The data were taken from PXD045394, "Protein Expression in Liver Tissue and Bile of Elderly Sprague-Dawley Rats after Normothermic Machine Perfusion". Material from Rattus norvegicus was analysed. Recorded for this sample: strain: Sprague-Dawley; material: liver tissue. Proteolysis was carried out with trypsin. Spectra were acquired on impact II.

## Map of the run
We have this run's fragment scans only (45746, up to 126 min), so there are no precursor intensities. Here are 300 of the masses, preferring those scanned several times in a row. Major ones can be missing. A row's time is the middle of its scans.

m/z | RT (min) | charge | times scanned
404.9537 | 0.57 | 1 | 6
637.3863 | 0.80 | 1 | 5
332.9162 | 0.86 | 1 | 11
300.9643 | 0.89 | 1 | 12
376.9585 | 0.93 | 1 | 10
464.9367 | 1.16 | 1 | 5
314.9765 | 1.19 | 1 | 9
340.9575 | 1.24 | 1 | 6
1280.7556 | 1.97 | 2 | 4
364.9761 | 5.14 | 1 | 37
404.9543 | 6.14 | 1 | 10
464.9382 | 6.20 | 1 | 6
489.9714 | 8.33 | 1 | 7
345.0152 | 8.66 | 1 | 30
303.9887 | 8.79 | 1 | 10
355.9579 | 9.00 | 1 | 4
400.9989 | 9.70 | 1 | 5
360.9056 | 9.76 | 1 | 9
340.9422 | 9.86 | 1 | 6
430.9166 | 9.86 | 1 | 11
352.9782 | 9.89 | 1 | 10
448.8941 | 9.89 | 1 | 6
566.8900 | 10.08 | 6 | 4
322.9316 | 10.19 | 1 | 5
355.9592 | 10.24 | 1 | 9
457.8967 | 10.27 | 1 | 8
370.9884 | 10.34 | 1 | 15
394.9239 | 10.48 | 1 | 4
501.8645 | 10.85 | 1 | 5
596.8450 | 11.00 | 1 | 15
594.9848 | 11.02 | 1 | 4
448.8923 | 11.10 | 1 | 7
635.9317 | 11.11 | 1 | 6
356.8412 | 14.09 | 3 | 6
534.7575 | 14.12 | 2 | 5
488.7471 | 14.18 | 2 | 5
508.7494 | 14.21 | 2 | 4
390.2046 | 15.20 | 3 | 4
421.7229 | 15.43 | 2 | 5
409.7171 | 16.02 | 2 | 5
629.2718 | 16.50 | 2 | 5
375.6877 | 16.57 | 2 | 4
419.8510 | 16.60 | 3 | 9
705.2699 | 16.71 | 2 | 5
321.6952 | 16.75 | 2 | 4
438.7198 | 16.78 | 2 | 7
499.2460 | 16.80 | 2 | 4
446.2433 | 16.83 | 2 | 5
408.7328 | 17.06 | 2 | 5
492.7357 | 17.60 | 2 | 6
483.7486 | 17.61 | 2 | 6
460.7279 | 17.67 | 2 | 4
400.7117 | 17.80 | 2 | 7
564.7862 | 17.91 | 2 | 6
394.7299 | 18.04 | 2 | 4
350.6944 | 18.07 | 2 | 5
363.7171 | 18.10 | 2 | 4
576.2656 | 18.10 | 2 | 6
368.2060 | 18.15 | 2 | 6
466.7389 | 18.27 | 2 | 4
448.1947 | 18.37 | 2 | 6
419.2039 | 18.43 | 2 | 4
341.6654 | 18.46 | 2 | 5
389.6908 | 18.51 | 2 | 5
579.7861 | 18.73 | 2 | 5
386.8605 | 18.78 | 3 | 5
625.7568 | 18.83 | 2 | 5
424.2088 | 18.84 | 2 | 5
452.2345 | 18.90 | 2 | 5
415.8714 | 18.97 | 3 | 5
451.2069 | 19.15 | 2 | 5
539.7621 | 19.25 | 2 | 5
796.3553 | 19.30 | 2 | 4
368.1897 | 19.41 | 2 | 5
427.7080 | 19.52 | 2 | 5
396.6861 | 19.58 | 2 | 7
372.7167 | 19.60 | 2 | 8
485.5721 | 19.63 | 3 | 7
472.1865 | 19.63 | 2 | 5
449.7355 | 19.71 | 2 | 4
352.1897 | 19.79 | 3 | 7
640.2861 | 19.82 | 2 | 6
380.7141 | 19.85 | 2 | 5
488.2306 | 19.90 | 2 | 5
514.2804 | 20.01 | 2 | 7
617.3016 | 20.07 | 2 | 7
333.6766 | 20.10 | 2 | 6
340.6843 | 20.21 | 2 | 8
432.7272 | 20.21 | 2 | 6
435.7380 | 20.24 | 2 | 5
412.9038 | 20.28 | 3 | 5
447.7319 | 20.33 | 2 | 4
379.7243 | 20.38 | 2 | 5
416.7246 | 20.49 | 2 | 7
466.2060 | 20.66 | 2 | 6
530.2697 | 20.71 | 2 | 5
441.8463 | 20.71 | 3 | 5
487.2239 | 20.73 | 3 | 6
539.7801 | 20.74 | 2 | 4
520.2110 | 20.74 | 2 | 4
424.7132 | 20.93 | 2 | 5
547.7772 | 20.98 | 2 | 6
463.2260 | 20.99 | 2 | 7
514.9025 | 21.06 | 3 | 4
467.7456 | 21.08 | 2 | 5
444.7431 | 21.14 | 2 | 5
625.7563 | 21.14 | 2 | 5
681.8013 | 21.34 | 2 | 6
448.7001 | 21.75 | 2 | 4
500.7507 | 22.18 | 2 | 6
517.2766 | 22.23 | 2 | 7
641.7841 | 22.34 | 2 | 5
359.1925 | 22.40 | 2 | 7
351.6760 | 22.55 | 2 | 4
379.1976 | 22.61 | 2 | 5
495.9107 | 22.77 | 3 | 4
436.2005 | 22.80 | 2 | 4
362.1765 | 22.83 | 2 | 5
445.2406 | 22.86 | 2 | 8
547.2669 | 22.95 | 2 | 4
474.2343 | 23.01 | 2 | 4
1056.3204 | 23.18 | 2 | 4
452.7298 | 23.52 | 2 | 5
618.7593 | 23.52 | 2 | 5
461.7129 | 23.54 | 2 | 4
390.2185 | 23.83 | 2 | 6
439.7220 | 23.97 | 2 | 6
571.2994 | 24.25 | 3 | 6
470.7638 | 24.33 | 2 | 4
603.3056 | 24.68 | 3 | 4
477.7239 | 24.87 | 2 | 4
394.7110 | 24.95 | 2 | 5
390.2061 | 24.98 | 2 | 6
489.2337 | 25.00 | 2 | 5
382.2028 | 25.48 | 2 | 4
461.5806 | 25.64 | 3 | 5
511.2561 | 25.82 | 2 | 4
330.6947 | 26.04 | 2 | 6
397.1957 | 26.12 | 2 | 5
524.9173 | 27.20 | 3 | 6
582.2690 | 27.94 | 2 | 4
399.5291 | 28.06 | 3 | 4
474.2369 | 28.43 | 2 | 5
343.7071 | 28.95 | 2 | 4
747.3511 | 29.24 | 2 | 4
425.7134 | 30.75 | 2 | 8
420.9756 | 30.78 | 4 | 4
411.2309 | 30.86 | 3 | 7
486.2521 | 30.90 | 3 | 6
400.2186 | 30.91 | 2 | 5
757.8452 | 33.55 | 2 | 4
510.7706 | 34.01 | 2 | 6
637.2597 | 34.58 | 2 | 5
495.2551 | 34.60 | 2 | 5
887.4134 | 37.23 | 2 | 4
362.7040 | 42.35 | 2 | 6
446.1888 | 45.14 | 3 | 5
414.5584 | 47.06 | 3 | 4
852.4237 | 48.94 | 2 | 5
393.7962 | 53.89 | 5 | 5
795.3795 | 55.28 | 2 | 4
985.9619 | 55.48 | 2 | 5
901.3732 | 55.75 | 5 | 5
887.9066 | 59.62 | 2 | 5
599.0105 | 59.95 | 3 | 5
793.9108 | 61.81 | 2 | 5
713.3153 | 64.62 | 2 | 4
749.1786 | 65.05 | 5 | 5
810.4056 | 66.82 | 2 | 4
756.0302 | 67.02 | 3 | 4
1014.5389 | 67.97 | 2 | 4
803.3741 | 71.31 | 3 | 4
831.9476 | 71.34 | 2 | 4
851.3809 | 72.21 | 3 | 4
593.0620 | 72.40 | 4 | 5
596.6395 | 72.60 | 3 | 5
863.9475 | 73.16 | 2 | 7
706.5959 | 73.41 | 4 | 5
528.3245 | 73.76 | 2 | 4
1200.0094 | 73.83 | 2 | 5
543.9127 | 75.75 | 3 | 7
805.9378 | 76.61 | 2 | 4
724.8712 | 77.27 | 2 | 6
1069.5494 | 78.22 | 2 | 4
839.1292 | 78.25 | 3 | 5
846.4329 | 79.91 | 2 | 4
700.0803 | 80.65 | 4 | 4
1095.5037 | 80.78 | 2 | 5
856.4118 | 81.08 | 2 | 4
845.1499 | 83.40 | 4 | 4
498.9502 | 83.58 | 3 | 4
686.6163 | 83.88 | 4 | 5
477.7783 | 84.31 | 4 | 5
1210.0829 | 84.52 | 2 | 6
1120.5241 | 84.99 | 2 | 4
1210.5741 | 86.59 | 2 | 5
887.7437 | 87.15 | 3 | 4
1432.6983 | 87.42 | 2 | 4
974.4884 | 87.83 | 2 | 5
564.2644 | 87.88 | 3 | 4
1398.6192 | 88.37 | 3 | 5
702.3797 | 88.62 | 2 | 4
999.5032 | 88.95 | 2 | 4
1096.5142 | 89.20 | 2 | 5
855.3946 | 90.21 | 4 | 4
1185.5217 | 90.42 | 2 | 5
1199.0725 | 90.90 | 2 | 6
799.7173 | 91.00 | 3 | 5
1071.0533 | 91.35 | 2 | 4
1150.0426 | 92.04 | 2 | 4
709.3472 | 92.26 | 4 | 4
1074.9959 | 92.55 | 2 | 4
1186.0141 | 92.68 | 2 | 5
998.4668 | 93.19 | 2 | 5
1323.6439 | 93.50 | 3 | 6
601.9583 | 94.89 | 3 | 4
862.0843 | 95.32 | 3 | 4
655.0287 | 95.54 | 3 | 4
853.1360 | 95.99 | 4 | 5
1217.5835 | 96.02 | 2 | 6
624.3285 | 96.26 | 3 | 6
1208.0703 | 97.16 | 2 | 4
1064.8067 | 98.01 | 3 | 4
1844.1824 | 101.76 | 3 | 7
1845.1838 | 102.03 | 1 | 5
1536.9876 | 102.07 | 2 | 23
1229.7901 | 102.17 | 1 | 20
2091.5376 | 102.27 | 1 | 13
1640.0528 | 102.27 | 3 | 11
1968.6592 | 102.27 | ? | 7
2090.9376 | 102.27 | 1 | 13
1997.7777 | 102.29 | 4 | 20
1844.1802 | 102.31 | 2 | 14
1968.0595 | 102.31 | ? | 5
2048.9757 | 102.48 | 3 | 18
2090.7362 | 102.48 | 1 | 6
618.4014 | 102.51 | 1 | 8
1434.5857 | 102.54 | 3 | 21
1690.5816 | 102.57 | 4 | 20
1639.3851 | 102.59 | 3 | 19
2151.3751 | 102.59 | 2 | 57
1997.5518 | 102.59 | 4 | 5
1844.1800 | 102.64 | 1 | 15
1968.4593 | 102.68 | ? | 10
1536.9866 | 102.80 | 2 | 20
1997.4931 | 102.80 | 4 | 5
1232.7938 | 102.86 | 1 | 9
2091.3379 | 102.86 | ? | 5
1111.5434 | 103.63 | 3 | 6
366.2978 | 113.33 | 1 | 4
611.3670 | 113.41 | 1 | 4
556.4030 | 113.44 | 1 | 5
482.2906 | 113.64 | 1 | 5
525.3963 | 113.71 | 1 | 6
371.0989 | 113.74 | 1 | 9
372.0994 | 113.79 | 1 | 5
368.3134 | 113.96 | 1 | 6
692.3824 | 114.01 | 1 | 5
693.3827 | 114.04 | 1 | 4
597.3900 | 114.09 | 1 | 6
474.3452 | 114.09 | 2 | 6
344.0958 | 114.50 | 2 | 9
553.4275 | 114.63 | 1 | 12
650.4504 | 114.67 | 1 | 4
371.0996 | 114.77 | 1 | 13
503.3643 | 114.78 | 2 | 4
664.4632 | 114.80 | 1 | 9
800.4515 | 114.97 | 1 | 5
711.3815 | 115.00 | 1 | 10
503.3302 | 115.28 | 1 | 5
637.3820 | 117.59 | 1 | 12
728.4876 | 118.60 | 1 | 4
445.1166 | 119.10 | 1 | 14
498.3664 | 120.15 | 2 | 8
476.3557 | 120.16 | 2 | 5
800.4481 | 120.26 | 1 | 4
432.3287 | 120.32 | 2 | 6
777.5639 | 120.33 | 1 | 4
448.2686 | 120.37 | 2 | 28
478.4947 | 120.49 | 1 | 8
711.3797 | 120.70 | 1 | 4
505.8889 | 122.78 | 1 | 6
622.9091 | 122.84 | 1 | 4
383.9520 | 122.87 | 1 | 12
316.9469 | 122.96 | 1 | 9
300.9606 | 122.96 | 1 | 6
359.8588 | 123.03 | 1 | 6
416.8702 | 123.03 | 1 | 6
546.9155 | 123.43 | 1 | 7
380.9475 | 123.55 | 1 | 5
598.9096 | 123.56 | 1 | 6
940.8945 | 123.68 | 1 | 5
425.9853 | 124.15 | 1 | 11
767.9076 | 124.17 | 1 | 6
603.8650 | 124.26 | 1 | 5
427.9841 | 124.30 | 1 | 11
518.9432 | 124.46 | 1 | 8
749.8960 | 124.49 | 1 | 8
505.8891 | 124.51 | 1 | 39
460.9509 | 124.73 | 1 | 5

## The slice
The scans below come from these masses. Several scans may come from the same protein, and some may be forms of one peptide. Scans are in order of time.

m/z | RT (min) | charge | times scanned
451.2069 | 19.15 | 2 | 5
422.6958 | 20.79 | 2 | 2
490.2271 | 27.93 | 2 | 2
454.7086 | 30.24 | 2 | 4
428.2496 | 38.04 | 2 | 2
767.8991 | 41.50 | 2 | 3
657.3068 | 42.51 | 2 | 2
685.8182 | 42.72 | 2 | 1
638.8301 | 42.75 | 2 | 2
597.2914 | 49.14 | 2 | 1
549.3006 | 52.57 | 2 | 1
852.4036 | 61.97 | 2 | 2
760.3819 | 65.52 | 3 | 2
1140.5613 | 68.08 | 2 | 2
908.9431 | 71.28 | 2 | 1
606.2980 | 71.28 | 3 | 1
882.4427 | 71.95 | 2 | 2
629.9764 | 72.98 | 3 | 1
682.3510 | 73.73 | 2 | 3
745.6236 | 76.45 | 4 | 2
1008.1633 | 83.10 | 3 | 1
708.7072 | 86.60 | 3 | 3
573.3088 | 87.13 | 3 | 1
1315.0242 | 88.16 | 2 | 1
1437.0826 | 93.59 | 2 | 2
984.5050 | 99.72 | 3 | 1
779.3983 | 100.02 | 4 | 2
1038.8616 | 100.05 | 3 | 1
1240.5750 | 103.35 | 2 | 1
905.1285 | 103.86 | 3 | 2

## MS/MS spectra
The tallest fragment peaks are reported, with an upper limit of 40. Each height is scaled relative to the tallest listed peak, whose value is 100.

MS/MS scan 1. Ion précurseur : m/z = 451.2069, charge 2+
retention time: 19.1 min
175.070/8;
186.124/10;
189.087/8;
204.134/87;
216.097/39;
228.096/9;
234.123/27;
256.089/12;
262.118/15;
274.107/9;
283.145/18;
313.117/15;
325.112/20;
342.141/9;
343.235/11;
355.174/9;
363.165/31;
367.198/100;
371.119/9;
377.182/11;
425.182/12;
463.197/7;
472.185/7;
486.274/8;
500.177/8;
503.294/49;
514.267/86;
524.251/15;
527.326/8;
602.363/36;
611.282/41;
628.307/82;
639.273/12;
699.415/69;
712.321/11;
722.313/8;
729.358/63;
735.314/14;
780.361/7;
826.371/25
Peptide matches:
1) GDTNFYGK, 99%
Explained peaks: 204.134 [y2] | 367.198 [y3] | 514.267 [y4] | 628.307 [y5] | 729.358 [y6] | 274.107 [b3] | 186.124 [y2-H2O] | 611.282 [y5-NH3] | 826.371 [y7-H2O] | 371.119 [b4-NH3] | 216.097 [int(TN)] | 234.123 [int(NF-CO)] | 262.118 [int(NF)] | 363.165 [int(TNF)] | 425.182 [int(NFY)]

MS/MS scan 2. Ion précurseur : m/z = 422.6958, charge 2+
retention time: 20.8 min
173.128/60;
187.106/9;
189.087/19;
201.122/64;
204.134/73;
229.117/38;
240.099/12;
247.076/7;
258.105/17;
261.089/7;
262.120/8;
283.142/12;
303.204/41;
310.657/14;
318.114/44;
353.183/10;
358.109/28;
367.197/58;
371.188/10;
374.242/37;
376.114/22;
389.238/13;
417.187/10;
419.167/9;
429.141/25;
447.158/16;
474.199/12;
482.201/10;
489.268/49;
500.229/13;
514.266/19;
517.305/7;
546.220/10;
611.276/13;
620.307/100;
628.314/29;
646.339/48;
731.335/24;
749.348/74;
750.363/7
Against scan 1, this peptide measures about 57.02 Da lighter. Recurring here: that scan's y2, y3, y4 and y5.
Peptide matches:
1) DTNFYGK, 98%
Explained peaks: 204.134 [y2] | 367.197 [y3] | 514.266 [y4] | 628.314 [y5] | 187.106 [y2-NH3] | 611.276 [y5-NH3] | 189.087 [a2] | 482.201 [int(NFYG)]

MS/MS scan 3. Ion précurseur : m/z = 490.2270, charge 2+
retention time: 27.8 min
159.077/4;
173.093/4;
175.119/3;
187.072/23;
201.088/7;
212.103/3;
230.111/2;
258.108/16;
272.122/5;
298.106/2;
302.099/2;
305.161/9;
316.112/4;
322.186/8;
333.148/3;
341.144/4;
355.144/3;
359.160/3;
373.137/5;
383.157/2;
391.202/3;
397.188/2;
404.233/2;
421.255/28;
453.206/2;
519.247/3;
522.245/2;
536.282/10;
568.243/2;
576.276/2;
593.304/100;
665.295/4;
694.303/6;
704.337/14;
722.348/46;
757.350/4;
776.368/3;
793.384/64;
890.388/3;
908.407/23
Peptide matches:
1) ADAEGDVFR, 99%
Explained peaks: 175.119 [y1] | 322.186 [y2] | 421.255 [y3] | 536.282 [y4] | 593.304 [y5] | 722.348 [y6] | 793.384 [y7] | 908.407 [y8] | 187.072 [b2] | 258.108 [b3] | 305.161 [y2-NH3] | 404.233 [y3-NH3] | 576.276 [y5-NH3] | 704.337 [y6-H2O] | 159.077 [a2] | 230.111 [a3] | 173.093 [int(AE-CO)] | 201.088 [int(AE)] | 272.122 [int(GDV)] | 302.099 [int(EGD)] | 316.112 [int(DAE)] | 373.137 [int(DAEG)]

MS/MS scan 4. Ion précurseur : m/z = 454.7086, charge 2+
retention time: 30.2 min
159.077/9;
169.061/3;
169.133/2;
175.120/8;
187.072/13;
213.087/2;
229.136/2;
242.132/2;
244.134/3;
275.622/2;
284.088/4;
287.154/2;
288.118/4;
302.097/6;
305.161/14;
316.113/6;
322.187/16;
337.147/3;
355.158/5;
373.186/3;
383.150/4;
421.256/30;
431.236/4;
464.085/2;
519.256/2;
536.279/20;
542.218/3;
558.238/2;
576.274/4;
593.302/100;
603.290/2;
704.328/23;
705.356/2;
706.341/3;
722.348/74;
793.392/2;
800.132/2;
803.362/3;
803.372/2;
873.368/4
Compared with scan 3, this peptide measures about 71.04 Da lighter. The peaks in common include scan 3's y1, y2, y3, y4, y5, y6 and y7. Shifted by that mass: scan 3's b3 to 187.072 (b2 here).
Peptide matches:
1) DAEGDVFR, 99%
Explained peaks: 175.120 [y1] | 322.187 [y2] | 421.256 [y3] | 536.279 [y4] | 593.302 [y5] | 722.348 [y6] | 793.392 [y7] | 187.072 [b2] | 316.113 [b3] | 305.161 [y2-NH3] | 519.256 [y4-NH3] | 576.274 [y5-NH3] | 704.328 [y6-H2O] | 169.061 [b2-H2O] | 159.077 [a2] | 288.118 [a3] | 284.088 [int(EGD-H2O)] | 302.097 [int(EGD)]

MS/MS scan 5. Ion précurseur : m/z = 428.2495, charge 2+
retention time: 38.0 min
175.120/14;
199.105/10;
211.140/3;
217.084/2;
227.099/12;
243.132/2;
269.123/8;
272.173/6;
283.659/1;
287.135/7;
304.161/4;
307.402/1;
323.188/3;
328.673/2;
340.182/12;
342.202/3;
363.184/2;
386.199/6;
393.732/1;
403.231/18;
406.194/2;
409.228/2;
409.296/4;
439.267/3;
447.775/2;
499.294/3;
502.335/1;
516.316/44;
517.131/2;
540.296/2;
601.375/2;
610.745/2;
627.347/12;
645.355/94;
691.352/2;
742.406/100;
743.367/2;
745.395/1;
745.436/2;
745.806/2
Peptide matches:
1) LPELVER, 99%
Explained peaks: 175.120 [y1] | 304.161 [y2] | 403.231 [y3] | 516.316 [y4] | 645.355 [y5] | 323.188 [y5^2] | 742.406 [y6] | 211.140 [b2] | 340.182 [b3] | 287.135 [y2-NH3] | 386.199 [y3-NH3] | 499.294 [y4-NH3] | 627.347 [y5-H2O] | 243.132 [int(EL)] | 342.202 [int(ELV)]

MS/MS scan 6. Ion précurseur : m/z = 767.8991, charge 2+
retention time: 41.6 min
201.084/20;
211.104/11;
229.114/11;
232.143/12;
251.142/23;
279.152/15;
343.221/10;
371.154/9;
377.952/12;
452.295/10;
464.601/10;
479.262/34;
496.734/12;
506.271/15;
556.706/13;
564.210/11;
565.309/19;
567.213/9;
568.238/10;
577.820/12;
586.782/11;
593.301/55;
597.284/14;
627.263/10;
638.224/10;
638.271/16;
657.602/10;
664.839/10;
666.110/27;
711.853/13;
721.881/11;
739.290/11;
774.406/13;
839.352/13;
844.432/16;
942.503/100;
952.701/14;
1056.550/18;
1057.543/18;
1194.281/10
Peptide matches:
1) IDIHNPATNEVVGR, 80%
Explained peaks: 232.143 [y2] | 774.406 [y7] | 942.503 [y9] | 1056.550 [y10] | 229.114 [b2] | 479.262 [b4] | 593.301 [b5] | 211.104 [b2-H2O] | 844.432 [b8-H2O] | 565.309 [a5]

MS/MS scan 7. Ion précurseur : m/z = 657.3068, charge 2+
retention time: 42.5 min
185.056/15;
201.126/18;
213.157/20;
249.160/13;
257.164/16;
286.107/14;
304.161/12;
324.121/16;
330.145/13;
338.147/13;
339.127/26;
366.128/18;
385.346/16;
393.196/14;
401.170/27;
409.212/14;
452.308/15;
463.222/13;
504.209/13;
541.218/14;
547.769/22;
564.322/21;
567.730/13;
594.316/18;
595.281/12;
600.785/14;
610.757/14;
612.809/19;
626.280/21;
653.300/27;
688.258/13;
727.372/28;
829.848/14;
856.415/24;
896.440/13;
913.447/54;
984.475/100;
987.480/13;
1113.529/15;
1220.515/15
Peptide matches:
1) SNQAGEYIFER, 99%
Explained peaks: 304.161 [y2] | 564.322 [y4] | 727.372 [y5] | 856.415 [y6] | 913.447 [y7] | 984.475 [y8] | 330.145 [b3] | 547.769 [y9-H2O^2] | 185.056 [b2-NH3]

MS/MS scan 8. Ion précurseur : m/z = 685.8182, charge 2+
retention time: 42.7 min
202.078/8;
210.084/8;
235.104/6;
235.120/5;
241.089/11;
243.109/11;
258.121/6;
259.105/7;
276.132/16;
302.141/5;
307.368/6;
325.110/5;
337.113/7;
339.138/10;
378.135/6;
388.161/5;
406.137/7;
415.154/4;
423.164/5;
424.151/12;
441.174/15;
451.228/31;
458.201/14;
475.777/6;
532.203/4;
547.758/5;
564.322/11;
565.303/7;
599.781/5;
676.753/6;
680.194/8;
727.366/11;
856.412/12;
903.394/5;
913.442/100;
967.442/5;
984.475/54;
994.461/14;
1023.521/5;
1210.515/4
Against scan 7, the neutral mass is about 57.02 Da heavier. The peaks in common include scan 7's y4, y5, y6, y7 and y8.
Peptide matches:
1) GSNQAGEYIFER, 99%
Explained peaks: 451.228 [y3] | 564.322 [y4] | 727.366 [y5] | 856.412 [y6] | 913.442 [y7] | 984.475 [y8] | 259.105 [b3] | 458.201 [b5] | 967.442 [y8-NH3] | 547.758 [y9-H2O^2] | 241.089 [b3-H2O] | 441.174 [b5-NH3] | 903.394 [b9-NH3] | 243.109 [int(NQ)]

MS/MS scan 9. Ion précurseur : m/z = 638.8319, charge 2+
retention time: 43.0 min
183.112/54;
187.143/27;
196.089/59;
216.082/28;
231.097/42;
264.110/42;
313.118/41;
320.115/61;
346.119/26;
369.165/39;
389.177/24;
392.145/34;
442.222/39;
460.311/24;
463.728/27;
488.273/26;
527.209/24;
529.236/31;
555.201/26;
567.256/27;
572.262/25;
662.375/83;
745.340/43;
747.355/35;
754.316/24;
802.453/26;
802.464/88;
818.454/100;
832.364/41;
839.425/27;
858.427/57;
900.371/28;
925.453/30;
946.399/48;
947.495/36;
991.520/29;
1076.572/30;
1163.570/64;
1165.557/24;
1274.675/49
Peptide matches:
1) ISEEGVDSLTVK, 90%
Explained peaks: 460.311 [y4] | 818.454 [y8] | 947.495 [y9] | 1163.570 [y11] | 183.112 [b2-H2O]

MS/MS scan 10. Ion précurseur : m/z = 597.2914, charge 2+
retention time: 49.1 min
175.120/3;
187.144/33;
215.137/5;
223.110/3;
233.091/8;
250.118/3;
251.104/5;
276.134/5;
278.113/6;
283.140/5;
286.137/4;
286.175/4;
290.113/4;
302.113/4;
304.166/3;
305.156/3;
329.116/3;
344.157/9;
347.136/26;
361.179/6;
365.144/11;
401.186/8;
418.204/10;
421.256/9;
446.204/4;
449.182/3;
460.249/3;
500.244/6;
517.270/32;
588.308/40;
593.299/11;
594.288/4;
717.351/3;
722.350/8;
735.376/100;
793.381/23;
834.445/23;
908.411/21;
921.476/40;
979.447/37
Against scan 3, the neutral mass is about 214.13 Da heavier. Recurring here: scan 3's y1, y3, y5, y6, y7 and y8.
Peptide matches:
1) TLADAEGDVFR, 99%
Explained peaks: 175.120 [y1] | 421.256 [y3] | 593.299 [y5] | 722.350 [y6] | 793.381 [y7] | 908.411 [y8] | 979.447 [y9] | 215.137 [b2] | 286.175 [b3] | 305.156 [y2-NH3] | 446.204 [y8-NH3^2] | 187.144 [a2]

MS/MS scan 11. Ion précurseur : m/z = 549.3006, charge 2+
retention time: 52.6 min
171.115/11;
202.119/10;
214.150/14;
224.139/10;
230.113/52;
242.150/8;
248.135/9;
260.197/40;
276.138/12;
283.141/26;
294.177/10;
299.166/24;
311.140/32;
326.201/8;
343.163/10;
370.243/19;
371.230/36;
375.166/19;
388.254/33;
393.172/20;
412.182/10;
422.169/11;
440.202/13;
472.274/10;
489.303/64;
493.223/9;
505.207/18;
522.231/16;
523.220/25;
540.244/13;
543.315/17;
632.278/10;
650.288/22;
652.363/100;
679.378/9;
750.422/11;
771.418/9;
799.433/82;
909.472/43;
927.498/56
Peptide matches:
1) GIQFYTQLK, 99%
Explained peaks: 260.197 [y2] | 388.254 [y3] | 489.303 [y4] | 652.363 [y5] | 799.433 [y6] | 927.498 [y7] | 171.115 [b2] | 299.166 [b3] | 370.243 [y3-H2O] | 371.230 [y3-NH3] | 472.274 [y4-NH3] | 909.472 [y7-H2O] | 202.119 [int(TQ-CO)] | 230.113 [int(TQ)] | 242.150 [int(IQ)] | 311.140 [int(FY)] | 540.244 [int(QFYT)]

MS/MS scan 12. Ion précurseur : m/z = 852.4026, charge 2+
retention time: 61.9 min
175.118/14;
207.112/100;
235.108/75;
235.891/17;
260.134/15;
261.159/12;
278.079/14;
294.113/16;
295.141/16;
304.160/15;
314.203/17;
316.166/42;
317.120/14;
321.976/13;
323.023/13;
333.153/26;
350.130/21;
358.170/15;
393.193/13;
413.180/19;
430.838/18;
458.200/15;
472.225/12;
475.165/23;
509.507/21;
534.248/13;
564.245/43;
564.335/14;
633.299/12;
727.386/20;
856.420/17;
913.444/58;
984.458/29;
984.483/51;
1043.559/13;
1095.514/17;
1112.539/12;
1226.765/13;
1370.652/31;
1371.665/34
Against scan 8, this peptide measures about 333.17 Da heavier. Recurring here: that scan's y6, y7 and y8.
Peptide matches:
1) SFVGSNQAGEYIFER, 99%
Explained peaks: 175.118 [y1] | 304.160 [y2] | 727.386 [y5] | 856.420 [y6] | 913.444 [y7] | 984.483 [y8] | 1112.539 [y9] | 1370.652 [y12] | 235.108 [b2] | 1095.514 [y9-NH3] | 316.166 [b3-H2O] | 207.112 [a2] | 261.159 [int(IF)] | 358.170 [int(VGSN)] | 1371.665 [y12 iso1]

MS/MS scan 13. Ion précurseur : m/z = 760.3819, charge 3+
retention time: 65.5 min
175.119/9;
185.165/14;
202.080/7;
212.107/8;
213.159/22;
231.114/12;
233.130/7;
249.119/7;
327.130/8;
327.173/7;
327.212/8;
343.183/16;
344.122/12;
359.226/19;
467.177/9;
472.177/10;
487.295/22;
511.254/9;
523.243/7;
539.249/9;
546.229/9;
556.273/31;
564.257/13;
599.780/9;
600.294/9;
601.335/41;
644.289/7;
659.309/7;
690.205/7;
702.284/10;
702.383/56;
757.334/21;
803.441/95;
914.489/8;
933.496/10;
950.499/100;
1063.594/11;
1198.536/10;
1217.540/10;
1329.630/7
Peptide matches:
1) IVNDNPYGNGTAIFTTNGAIAR, 90%
Explained peaks: 175.119 [y1] | 487.295 [y5] | 601.335 [y6] | 702.383 [y7] | 803.441 [y8] | 950.499 [y9] | 1063.594 [y10] | 213.159 [b2] | 556.273 [b5] | 1329.630 [b13] | 343.183 [y7-NH3^2] | 933.496 [y9-NH3] | 539.249 [b5-NH3] | 1198.536 [b12-H2O] | 185.165 [a2] | 327.130 [int(DNP)]

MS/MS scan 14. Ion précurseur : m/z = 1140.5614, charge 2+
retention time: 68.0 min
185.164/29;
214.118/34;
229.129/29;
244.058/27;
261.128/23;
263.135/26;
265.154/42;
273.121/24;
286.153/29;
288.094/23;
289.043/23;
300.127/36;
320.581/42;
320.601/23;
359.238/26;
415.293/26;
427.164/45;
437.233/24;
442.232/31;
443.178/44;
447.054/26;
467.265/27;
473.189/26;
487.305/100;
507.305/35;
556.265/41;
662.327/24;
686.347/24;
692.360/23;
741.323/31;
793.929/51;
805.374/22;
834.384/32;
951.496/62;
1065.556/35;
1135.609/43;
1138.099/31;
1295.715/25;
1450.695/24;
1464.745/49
Against scan 13, the neutral mass is about 0.98 Da heavier. The peaks in common include scan 13's b5 and y5. Moved by the same mass: that scan's y9 to 951.496.
Peptide matches:
1) IVNDNPYGNGTAIFTTN(+0.98)GAIAR, 85%
Explained peaks: 359.238 [y3] | 487.305 [y5] | 951.496 [y9] | 1135.609 [y11] | 1464.745 [y15] | 442.232 [b4] | 556.265 [b5] | 229.129 [y2-NH3] | 686.347 [y7-NH3] | 185.164 [a2] | 273.121 [int(NGT)]

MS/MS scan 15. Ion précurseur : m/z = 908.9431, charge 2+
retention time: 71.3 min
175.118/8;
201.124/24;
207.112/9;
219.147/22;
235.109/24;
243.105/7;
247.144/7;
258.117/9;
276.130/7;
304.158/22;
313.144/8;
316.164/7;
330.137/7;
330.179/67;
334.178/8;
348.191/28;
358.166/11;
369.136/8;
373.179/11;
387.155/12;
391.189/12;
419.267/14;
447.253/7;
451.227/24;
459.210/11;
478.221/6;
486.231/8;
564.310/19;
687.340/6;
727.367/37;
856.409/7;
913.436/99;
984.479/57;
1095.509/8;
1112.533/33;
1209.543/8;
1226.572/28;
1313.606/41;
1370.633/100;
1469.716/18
Against scan 12, this peptide measures about 113.08 Da heavier. Recurring here: scan 12's y1, y2, y6, y7, y8, y9 and y12. Shifted by that mass: that scan's b2 to 348.191 (b3 here).
Peptide matches:
1) ISFVGSNQAGEYIFER, 99%
Explained peaks: 175.118 [y1] | 304.158 [y2] | 451.227 [y3] | 564.310 [y4] | 727.367 [y5] | 856.409 [y6] | 913.436 [y7] | 984.479 [y8] | 1112.533 [y9] | 1226.572 [y10] | 1313.606 [y11] | 1370.633 [y12] | 1469.716 [y13] | 201.124 [b2] | 348.191 [b3] | 447.253 [b4] | 1095.509 [y9-NH3] | 1209.543 [y10-NH3] | 330.179 [b3-H2O] | 687.340 [b7-H2O] | 219.147 [int(FV-CO)] | 247.144 [int(FV)] | 330.137 [int(SNQ)]

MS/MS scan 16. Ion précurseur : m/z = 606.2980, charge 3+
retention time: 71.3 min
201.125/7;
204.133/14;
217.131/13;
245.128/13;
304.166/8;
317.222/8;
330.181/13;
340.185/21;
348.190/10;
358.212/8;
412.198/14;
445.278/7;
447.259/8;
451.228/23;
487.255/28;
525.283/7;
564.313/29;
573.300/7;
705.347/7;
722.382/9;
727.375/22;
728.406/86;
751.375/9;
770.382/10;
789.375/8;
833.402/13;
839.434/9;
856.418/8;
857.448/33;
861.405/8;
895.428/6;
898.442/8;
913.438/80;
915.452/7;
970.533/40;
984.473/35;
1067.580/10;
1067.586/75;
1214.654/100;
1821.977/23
The same neutral mass as scan 15, in a different charge state and at about the same time. Recurring here: that scan's b3, b4, y3, y4, y5, y6, y7 and y8.
Peptide matches:
1) ISFVGSNQAGEYIFER, 99%
Explained peaks: 451.228 [y3] | 564.313 [y4] | 727.375 [y5] | 856.418 [y6] | 913.438 [y7] | 984.473 [y8] | 201.125 [b2] | 348.190 [b3] | 447.259 [b4] | 705.347 [b7] | 895.428 [y7-H2O] | 330.181 [b3-H2O] | 573.300 [b6-H2O] | 304.166 [int(FVG)]

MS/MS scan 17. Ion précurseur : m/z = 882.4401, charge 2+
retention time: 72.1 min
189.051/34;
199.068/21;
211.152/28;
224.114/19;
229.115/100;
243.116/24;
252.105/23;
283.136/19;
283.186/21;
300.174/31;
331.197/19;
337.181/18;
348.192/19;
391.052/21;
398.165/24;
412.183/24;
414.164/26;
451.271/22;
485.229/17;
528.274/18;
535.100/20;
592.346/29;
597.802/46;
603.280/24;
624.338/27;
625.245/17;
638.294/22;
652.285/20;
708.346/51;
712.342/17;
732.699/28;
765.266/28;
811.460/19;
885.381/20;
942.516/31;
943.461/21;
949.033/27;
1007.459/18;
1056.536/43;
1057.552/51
Peptide matches: unidentified

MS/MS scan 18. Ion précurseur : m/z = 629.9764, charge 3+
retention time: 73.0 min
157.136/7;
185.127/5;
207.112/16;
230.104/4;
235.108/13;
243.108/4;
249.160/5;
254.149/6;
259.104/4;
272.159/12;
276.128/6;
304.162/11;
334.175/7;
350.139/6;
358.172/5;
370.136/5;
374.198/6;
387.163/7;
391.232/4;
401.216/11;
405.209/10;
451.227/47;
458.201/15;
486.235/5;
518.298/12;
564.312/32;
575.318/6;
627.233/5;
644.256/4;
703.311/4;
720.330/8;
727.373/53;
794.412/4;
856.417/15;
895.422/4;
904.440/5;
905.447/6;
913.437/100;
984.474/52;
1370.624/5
Against scan 16, the neutral mass is about 71.04 Da heavier. Shared peaks include that scan's y3, y4, y5, y6, y7 and y8. Moved by the same mass: scan 16's b2 to 272.159 (b3 here), b4 to 518.298 (b5 here).
Peptide matches:
1) AISFVGSNQAGEYIFER, 99%
Explained peaks: 304.162 [y2] | 451.227 [y3] | 564.312 [y4] | 727.373 [y5] | 856.417 [y6] | 913.437 [y7] | 984.474 [y8] | 1370.624 [y12] | 185.127 [b2] | 272.159 [b3] | 518.298 [b5] | 575.318 [b6] | 904.440 [b9] | 895.422 [y7-H2O] | 254.149 [b3-H2O] | 401.216 [b4-H2O] | 207.112 [int(SF-CO)] | 235.108 [int(SF)] | 243.108 [int(NQ)] | 259.104 [int(GSN)] | 334.175 [int(SFV)] | 358.172 [int(VGSN)] | 387.163 [int(GSNQ)]

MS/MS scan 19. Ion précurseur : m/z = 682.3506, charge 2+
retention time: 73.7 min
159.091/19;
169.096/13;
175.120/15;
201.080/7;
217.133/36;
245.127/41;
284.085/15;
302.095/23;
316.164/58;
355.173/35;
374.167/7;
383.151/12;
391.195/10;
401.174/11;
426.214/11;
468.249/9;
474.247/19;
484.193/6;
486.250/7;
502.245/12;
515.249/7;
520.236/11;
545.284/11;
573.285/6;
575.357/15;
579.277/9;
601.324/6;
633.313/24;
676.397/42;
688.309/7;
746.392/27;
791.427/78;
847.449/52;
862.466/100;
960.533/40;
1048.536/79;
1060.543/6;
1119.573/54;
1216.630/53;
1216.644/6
Peptide matches:
1) FPAWADTSILSR, 99%
Explained peaks: 175.120 [y1] | 575.357 [y5] | 676.397 [y6] | 791.427 [y7] | 862.466 [y8] | 1048.536 [y9] | 1119.573 [y10] | 1216.630 [y11] | 245.127 [b2] | 316.164 [b3] | 502.245 [b4] | 573.285 [b5] | 688.309 [b6] | 217.133 [a2] | 474.247 [a4] | 545.284 [a5] | 169.096 [int(PA)] | 355.173 [int(PAW)] | 426.214 [int(PAWA)] | 159.091 [immonium W]

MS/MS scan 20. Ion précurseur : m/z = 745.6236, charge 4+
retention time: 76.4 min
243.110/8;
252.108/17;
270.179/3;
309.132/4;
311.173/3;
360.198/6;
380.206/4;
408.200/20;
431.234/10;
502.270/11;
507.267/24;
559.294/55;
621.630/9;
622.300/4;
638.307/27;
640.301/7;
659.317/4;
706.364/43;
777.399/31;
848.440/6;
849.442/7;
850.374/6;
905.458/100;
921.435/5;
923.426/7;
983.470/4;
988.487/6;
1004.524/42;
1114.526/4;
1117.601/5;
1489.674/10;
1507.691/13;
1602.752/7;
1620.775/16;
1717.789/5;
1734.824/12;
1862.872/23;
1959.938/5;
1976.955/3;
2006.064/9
Peptide matches:
1) NHGVVMPDANKENTLNQLVGAAFGAAGQR, 99%
Explained peaks: 360.198 [y3] | 431.234 [y4] | 502.270 [y5] | 559.294 [y6] | 706.364 [y7] | 777.399 [y8] | 848.440 [y9] | 905.458 [y10] | 1004.524 [y11] | 1117.601 [y12] | 252.108 [b2] | 309.132 [b3] | 408.200 [b4] | 507.267 [b5] | 638.307 [b6] | 850.374 [b8] | 921.435 [b9] | 1507.691 [b14] | 1620.775 [b15] | 1734.824 [b16] | 1862.872 [b17] | 621.630 [b17^3] | 988.487 [b18^2] | 659.317 [b18^3] | 1489.674 [b14-H2O] | 1602.752 [b15-H2O] | 1717.789 [b16-NH3] | 923.426 [b17-NH3^2] | 243.110 [int(NQ)] | 270.179 [int(LVG)]

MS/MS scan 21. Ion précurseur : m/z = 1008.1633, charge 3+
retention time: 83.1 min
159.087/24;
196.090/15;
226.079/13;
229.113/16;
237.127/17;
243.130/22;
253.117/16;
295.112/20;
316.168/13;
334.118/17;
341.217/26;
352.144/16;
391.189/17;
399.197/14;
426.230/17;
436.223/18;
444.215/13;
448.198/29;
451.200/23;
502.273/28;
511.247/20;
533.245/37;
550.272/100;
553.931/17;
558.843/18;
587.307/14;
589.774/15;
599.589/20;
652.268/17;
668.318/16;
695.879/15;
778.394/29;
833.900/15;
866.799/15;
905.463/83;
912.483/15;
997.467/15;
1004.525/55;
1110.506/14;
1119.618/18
Peptide matches:
1) (+43.01)-NHGVVMPDANKENTLNQLVGAAFGAAGQR, 30%
Explained peaks: 502.273 [y5] | 905.463 [y10] | 1004.525 [y11] | 295.112 [b2] | 451.200 [b4] | 550.272 [b5] | 668.318 [b12^2] | 243.130 [y5-NH3^2] | 533.245 [b5-NH3] | 341.217 [int(QLV)]

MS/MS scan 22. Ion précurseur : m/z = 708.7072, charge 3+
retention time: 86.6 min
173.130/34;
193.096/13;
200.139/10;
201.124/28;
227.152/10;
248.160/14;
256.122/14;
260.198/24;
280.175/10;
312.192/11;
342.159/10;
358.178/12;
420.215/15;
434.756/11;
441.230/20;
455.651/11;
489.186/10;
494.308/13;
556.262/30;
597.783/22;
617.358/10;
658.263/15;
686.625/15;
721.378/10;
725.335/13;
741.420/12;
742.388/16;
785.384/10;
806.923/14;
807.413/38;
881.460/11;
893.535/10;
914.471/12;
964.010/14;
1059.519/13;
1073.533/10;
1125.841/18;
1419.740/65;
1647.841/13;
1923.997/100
Peptide matches:
1) VTPTIEDPSIFGHIEEVLK, 90%
Explained peaks: 260.198 [y2] | 617.358 [y5] | 742.388 [y13^2] | 806.923 [y14^2] | 1923.997 [y17] | 201.124 [b2] | 173.130 [a2] | 312.192 [int(PTI)] | 342.159 [int(FGH)] | 556.262 [int(PTIED)]

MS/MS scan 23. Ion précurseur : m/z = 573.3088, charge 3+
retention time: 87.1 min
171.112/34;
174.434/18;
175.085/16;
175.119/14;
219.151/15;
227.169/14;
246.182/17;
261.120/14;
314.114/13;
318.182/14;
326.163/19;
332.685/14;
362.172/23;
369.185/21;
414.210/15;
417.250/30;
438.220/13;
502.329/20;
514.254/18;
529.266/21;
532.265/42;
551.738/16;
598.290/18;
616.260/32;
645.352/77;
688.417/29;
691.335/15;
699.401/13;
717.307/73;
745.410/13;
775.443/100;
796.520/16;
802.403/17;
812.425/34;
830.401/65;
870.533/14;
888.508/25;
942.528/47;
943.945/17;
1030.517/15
Peptide matches:
1) RQESDTLLSWILTR, 99%
Explained peaks: 175.119 [y1] | 502.329 [y4] | 688.417 [y5] | 775.443 [y6] | 414.210 [b3] | 616.260 [b5] | 717.307 [b6] | 830.401 [b7] | 1030.517 [b9] | 870.533 [y7-H2O] | 802.403 [a7]

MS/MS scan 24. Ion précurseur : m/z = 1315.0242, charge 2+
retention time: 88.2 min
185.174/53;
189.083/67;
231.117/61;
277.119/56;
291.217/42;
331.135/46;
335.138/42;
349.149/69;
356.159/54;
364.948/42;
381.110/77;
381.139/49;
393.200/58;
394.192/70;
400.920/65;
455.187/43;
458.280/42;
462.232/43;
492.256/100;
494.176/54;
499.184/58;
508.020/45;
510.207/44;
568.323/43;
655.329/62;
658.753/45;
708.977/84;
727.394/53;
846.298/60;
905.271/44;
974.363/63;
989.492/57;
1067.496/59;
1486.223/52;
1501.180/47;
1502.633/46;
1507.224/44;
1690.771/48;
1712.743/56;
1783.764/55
Peptide matches:
1) GYYDTMDAGYMDEEGYLYVMSR, 90%
Explained peaks: 492.256 [y4] | 655.329 [y5] | 1712.743 [y14] | 1783.764 [y15] | 499.184 [b4] | 846.298 [b7] | 974.363 [b9] | 356.159 [a3]

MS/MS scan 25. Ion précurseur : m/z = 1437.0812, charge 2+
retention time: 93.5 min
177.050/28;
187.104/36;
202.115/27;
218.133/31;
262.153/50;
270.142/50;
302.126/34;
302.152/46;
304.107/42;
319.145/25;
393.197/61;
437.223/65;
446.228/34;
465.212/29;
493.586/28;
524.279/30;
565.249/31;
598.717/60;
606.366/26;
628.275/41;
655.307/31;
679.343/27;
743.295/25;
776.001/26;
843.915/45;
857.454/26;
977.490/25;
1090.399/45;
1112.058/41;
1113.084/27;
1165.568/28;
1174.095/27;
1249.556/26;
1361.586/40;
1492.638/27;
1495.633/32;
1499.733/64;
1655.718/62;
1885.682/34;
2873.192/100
Peptide matches:
1) FPGYYDTMDAGYMDEEGYLYVMSR, 90%
Explained peaks: 262.153 [y2] | 393.197 [y3] | 1361.586 [y11] | 1492.638 [y12] | 1655.718 [y13] | 302.152 [b3] | 465.212 [b4] | 628.275 [b5] | 743.295 [b6] | 1090.399 [b9] | 1885.682 [b16]

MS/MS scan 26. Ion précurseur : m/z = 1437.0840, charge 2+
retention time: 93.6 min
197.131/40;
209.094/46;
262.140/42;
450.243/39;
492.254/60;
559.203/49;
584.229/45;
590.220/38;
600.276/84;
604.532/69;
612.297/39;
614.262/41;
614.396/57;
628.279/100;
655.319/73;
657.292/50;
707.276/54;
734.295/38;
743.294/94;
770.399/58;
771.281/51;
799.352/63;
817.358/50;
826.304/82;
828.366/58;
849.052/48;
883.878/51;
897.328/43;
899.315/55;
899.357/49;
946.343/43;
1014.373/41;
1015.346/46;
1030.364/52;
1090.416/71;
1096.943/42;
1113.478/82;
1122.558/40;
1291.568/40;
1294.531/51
The same precursor as scan 25 and at about the same time. The peaks in common include that scan's b5, b6 and b9.
Peptide matches:
1) FPGYYDTMDAGYMDEEGYLYVMSR, 90%
Explained peaks: 492.254 [y4] | 655.319 [y5] | 828.366 [y13^2] | 628.279 [b5] | 743.294 [b6] | 1090.416 [b9] | 883.878 [y15-NH3^2] | 600.276 [a5]

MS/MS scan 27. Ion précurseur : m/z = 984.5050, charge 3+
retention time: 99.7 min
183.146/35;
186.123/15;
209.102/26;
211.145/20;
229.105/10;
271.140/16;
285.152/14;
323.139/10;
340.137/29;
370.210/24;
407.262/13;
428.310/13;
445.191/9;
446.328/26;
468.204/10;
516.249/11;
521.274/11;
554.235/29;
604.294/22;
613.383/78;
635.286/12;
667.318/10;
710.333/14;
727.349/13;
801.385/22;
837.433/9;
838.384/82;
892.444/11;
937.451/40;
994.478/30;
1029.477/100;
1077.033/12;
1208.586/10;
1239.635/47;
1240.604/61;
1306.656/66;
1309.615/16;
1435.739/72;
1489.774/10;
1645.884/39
Peptide matches:
1) AHMVDVGQVGVNVPIPVPLPMFSFTGSR, 90%
Explained peaks: 801.385 [y7] | 1029.477 [y9] | 1239.635 [y11] | 1435.739 [y13] | 1645.884 [y15] | 209.102 [b2] | 340.137 [b3] | 554.235 [b5] | 710.333 [b7] | 838.384 [b8] | 937.451 [b9] | 994.478 [b10] | 604.294 [b12^2] | 1306.656 [b13] | 635.286 [b6-H2O] | 211.145 [int(PI)] | 271.140 [int(GVN)] | 285.152 [int(VGQ)] | 370.210 [int(VGVN)] | 407.262 [int(VPIP)]

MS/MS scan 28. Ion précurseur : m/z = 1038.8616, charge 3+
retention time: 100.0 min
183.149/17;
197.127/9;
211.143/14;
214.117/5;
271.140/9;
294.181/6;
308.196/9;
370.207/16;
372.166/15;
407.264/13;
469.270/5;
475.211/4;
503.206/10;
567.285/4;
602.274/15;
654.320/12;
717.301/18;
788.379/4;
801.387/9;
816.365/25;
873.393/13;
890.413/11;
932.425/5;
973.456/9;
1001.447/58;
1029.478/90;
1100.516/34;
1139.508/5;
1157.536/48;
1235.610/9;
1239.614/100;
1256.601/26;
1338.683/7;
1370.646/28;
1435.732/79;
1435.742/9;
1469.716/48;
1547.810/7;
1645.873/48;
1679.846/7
Compared with scan 27, this peptide measures about 163.07 Da heavier. Shared peaks include that scan's y7, y9, y11, y13 and y15. Moved by the same mass: scan 27's b2 to 372.166 (b3 here), b3 to 503.206 (b4 here), b5 to 717.301 (b6 here), b7 to 873.393 (b8 here), b8 to 1001.447 (b9 here).
Peptide matches:
1) YAHMVDVGQVGVNVPIPVPLPMFSFTGSR, 99%
Explained peaks: 567.285 [y5] | 654.320 [y6] | 801.387 [y7] | 932.425 [y8] | 1029.478 [y9] | 1239.614 [y11] | 1338.683 [y12] | 1435.742 [y13] | 1645.873 [y15] | 372.166 [b3] | 503.206 [b4] | 602.274 [b5] | 717.301 [b6] | 816.365 [b7] | 873.393 [b8] | 1001.447 [b9] | 1100.516 [b10] | 1157.536 [b11] | 1256.601 [b12] | 1370.646 [b13] | 1469.716 [b14] | 1679.846 [b16] | 475.211 [a4] | 973.456 [a9] | 183.149 [int(PI-CO)] | 197.127 [int(VP)] | 211.143 [int(PI)] | 214.117 [int(VN)] | 271.140 [int(GVN)] | 294.181 [int(PVP)] | 308.196 [int(PIP)] | 370.207 [int(VGVN)] | 407.264 [int(VPIP)]

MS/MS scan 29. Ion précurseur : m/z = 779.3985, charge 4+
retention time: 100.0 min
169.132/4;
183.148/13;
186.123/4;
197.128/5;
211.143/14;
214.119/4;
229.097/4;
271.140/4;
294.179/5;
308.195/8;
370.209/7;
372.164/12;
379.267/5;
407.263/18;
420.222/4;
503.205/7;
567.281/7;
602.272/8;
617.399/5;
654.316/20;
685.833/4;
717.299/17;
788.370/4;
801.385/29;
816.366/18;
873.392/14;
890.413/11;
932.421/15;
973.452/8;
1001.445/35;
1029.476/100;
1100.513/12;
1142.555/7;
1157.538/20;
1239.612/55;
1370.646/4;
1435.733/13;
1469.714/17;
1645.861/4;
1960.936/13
Same neutral mass as scan 28, at another charge and at about the same time. The peaks in common include that scan's y5, y6, y7, y8, y9, y11, y13 and y15.
Peptide matches:
1) YAHMVDVGQVGVNVPIPVPLPMFSFTGSR, 99%
Explained peaks: 420.222 [y4] | 567.281 [y5] | 654.316 [y6] | 801.385 [y7] | 932.421 [y8] | 1029.476 [y9] | 1142.555 [y10] | 1239.612 [y11] | 1435.733 [y13] | 1645.861 [y15] | 372.164 [b3] | 503.205 [b4] | 602.272 [b5] | 717.299 [b6] | 816.366 [b7] | 873.392 [b8] | 1001.445 [b9] | 1100.513 [b10] | 1157.538 [b11] | 1370.646 [b13] | 685.833 [b13^2] | 1469.714 [b14] | 788.370 [a7] | 973.452 [a9] | 169.132 [int(VP-CO)] | 183.148 [int(PI-CO)] | 186.123 [int(VN-CO)] | 197.128 [int(VP)] | 211.143 [int(PI)] | 214.119 [int(VN)] | 229.097 [int(PM)] | 271.140 [int(GVN)] | 294.179 [int(PVP)] | 308.195 [int(PIP)] | 370.209 [int(VGVN)] | 407.263 [int(VPIP)] | 617.399 [int(PIPVPL)]

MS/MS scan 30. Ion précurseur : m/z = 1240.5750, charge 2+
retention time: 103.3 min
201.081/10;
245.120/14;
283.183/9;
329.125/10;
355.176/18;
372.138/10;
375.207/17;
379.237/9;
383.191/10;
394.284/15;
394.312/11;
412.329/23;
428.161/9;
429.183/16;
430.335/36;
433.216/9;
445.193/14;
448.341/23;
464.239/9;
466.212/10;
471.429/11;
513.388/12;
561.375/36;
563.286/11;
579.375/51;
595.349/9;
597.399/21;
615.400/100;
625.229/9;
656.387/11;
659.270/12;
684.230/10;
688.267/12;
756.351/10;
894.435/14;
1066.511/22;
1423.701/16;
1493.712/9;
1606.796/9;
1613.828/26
Peptide matches:
1) DSWGNQWLAAWVTALNYEAER, 90%
Explained peaks: 894.435 [y7] | 1066.511 [y9] | 1493.712 [y13] | 1606.796 [y14] | 688.267 [b6] | 428.161 [b4-H2O]

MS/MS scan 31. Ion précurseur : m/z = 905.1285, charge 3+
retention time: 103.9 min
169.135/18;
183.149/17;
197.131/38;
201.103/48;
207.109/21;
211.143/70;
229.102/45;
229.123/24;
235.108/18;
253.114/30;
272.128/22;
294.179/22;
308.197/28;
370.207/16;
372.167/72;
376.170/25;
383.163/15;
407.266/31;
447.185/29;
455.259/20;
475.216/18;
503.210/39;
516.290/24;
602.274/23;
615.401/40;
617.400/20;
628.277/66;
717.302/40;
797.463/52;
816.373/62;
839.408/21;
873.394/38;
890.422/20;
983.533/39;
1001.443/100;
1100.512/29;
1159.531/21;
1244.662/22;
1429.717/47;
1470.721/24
Relative to scan 28, the neutral mass is about 401.20 Da lighter. Shared peaks include scan 28's b3, b4, b5, b6, b7, b8, b9 and b10. Moved by the same mass: that scan's y6 to 253.114 (y2 here), y9 to 628.277 (y5 here), y15 to 1244.662 (y11 here).
Peptide matches:
1) YAHMVDVGQVGVNVPIPVPLPMFSF, 99%
Explained peaks: 253.114 [y2] | 628.277 [y5] | 1244.662 [y11] | 235.108 [b2] | 372.167 [b3] | 503.210 [b4] | 602.274 [b5] | 717.302 [b6] | 816.373 [b7] | 873.394 [b8] | 1001.443 [b9] | 1100.512 [b10] | 207.109 [a2] | 183.149 [int(PI-CO)] | 211.143 [int(PI)] | 229.102 [int(PM)] | 294.179 [int(PVP)] | 308.197 [int(PIP)] | 370.207 [int(VGVN)] | 376.170 [int(PMF)] | 407.266 [int(VPIP)] | 617.400 [int(PIPVPL)]

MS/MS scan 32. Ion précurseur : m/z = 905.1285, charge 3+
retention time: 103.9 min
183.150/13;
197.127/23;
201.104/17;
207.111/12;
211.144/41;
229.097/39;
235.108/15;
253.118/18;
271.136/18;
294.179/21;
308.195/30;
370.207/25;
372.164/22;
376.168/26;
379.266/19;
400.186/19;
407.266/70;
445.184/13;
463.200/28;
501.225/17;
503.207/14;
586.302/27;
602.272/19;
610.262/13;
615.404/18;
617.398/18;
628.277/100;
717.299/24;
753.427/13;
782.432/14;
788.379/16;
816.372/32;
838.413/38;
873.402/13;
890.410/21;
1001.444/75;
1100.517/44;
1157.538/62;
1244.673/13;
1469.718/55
Same precursor as scan 31 and at about the same time. Shared peaks include that scan's b6, b7, b8, b9, b10, y2, y5 and y11.
Peptide matches:
1) YAHMVDVGQVGVNVPIPVPLPMFSF, 99%
Explained peaks: 253.118 [y2] | 400.186 [y3] | 628.277 [y5] | 838.413 [y7] | 1244.673 [y11] | 235.108 [b2] | 372.164 [b3] | 503.207 [b4] | 602.272 [b5] | 717.299 [b6] | 816.372 [b7] | 873.402 [b8] | 1001.444 [b9] | 501.225 [b9^2] | 1100.517 [b10] | 1157.538 [b11] | 1469.718 [b14] | 610.262 [y5-H2O] | 207.111 [a2] | 788.379 [a7] | 183.150 [int(PI-CO)] | 197.127 [int(VP)] | 211.144 [int(PI)] | 294.179 [int(PVP)] | 308.195 [int(PIP)] | 370.207 [int(VGVN)] | 376.168 [int(PMF)] | 407.266 [int(VPIP)] | 463.200 [int(PMFS)] | 586.302 [int(PLPMF)] | 617.398 [int(PIPVPL)]

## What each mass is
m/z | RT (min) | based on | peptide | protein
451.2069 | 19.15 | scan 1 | GDTNFYGK | Aldh6a1
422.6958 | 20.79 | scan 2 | DTNFYGK | Aldh6a1
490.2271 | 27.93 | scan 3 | ADAEGDVFR | Aldh6a1
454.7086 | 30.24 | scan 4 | DAEGDVFR | Aldh6a1
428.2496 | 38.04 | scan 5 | LPELVER | Aldh6a1
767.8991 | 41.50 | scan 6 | IDIHNPATNEVVGR (uncertain) | Aldh6a1, if the peptide is right
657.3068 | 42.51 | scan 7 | SNQAGEYIFER | Aldh6a1
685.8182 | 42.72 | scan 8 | GSNQAGEYIFER | Aldh6a1
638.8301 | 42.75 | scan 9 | ISEEGVDSLTVK | Letm1
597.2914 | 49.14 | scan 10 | TLADAEGDVFR | Aldh6a1
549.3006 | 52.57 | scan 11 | GIQFYTQLK | Aldh6a1
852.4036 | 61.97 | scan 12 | SFVGSNQAGEYIFER | Aldh6a1
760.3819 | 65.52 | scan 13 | IVNDNPYGNGTAIFTTNGAIAR | Aldh6a1
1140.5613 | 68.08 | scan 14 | IVNDNPYGNGTAIFTTN(+0.98)GAIAR | Aldh6a1
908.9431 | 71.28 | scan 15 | ISFVGSNQAGEYIFER | Aldh6a1
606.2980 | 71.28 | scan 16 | ISFVGSNQAGEYIFER | Aldh6a1
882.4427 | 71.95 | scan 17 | no label | -
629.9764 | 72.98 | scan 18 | AISFVGSNQAGEYIFER | Aldh6a1
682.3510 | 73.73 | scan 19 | FPAWADTSILSR | Aldh6a1
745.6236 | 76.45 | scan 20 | NHGVVMPDANKENTLNQLVGAAFGAAGQR | Aldh6a1
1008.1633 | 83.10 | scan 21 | (+43.01)-NHGVVMPDANKENTLNQLVGAAFGAAGQR (only a guess) | Aldh6a1, if the peptide is right
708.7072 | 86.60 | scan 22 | VTPTIEDPSIFGHIEEVLK | Acss3
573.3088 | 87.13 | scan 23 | RQESDTLLSWILTR | C2cd2
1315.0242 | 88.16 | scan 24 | GYYDTMDAGYMDEEGYLYVMSR | Acss3
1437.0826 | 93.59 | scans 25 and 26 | FPGYYDTMDAGYMDEEGYLYVMSR | Acss3
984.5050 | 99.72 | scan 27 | AHMVDVGQVGVNVPIPVPLPMFSFTGSR | Aldh6a1
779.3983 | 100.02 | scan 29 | YAHMVDVGQVGVNVPIPVPLPMFSFTGSR | Aldh6a1
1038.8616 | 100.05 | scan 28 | YAHMVDVGQVGVNVPIPVPLPMFSFTGSR | Aldh6a1
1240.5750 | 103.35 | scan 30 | DSWGNQWLAAWVTALNYEAER | C2cd2
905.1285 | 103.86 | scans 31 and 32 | YAHMVDVGQVGVNVPIPVPLPMFSF | Aldh6a1

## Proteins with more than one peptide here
- Scans 1, 2, 3, 4, 5, 7, 8, 10, 11, 12, 13, 14, 15, 16, 18, 19, 20, 27, 28, 29, 31 and 32: 18 peptides of Methylmalonate-semialdehyde/malonate-semialdehyde dehydrogenase [acylating], mitochondrial (Aldh6a1, Q02253). These scans cover residues 90-101, 130-140, 256-272, 288-316, 333-339, 437-458, 460-488, 493-500 and 502-510 of its 535 residues. Scans 6 and 21 may belong here too.
- Scans 22, 24, 25 and 26: 3 peptides of Acyl-CoA synthetase short-chain family member 3, mitochondrial (Acss3, A0A0G2K047). These scans cover residues 527-550 and 662-680 of its 683 residues.
- Scans 23 and 30: 2 peptides of C2 calcium-dependent domain containing 2 (C2cd2, A6IQH6). These scans cover residues 51-85 of its 696 residues.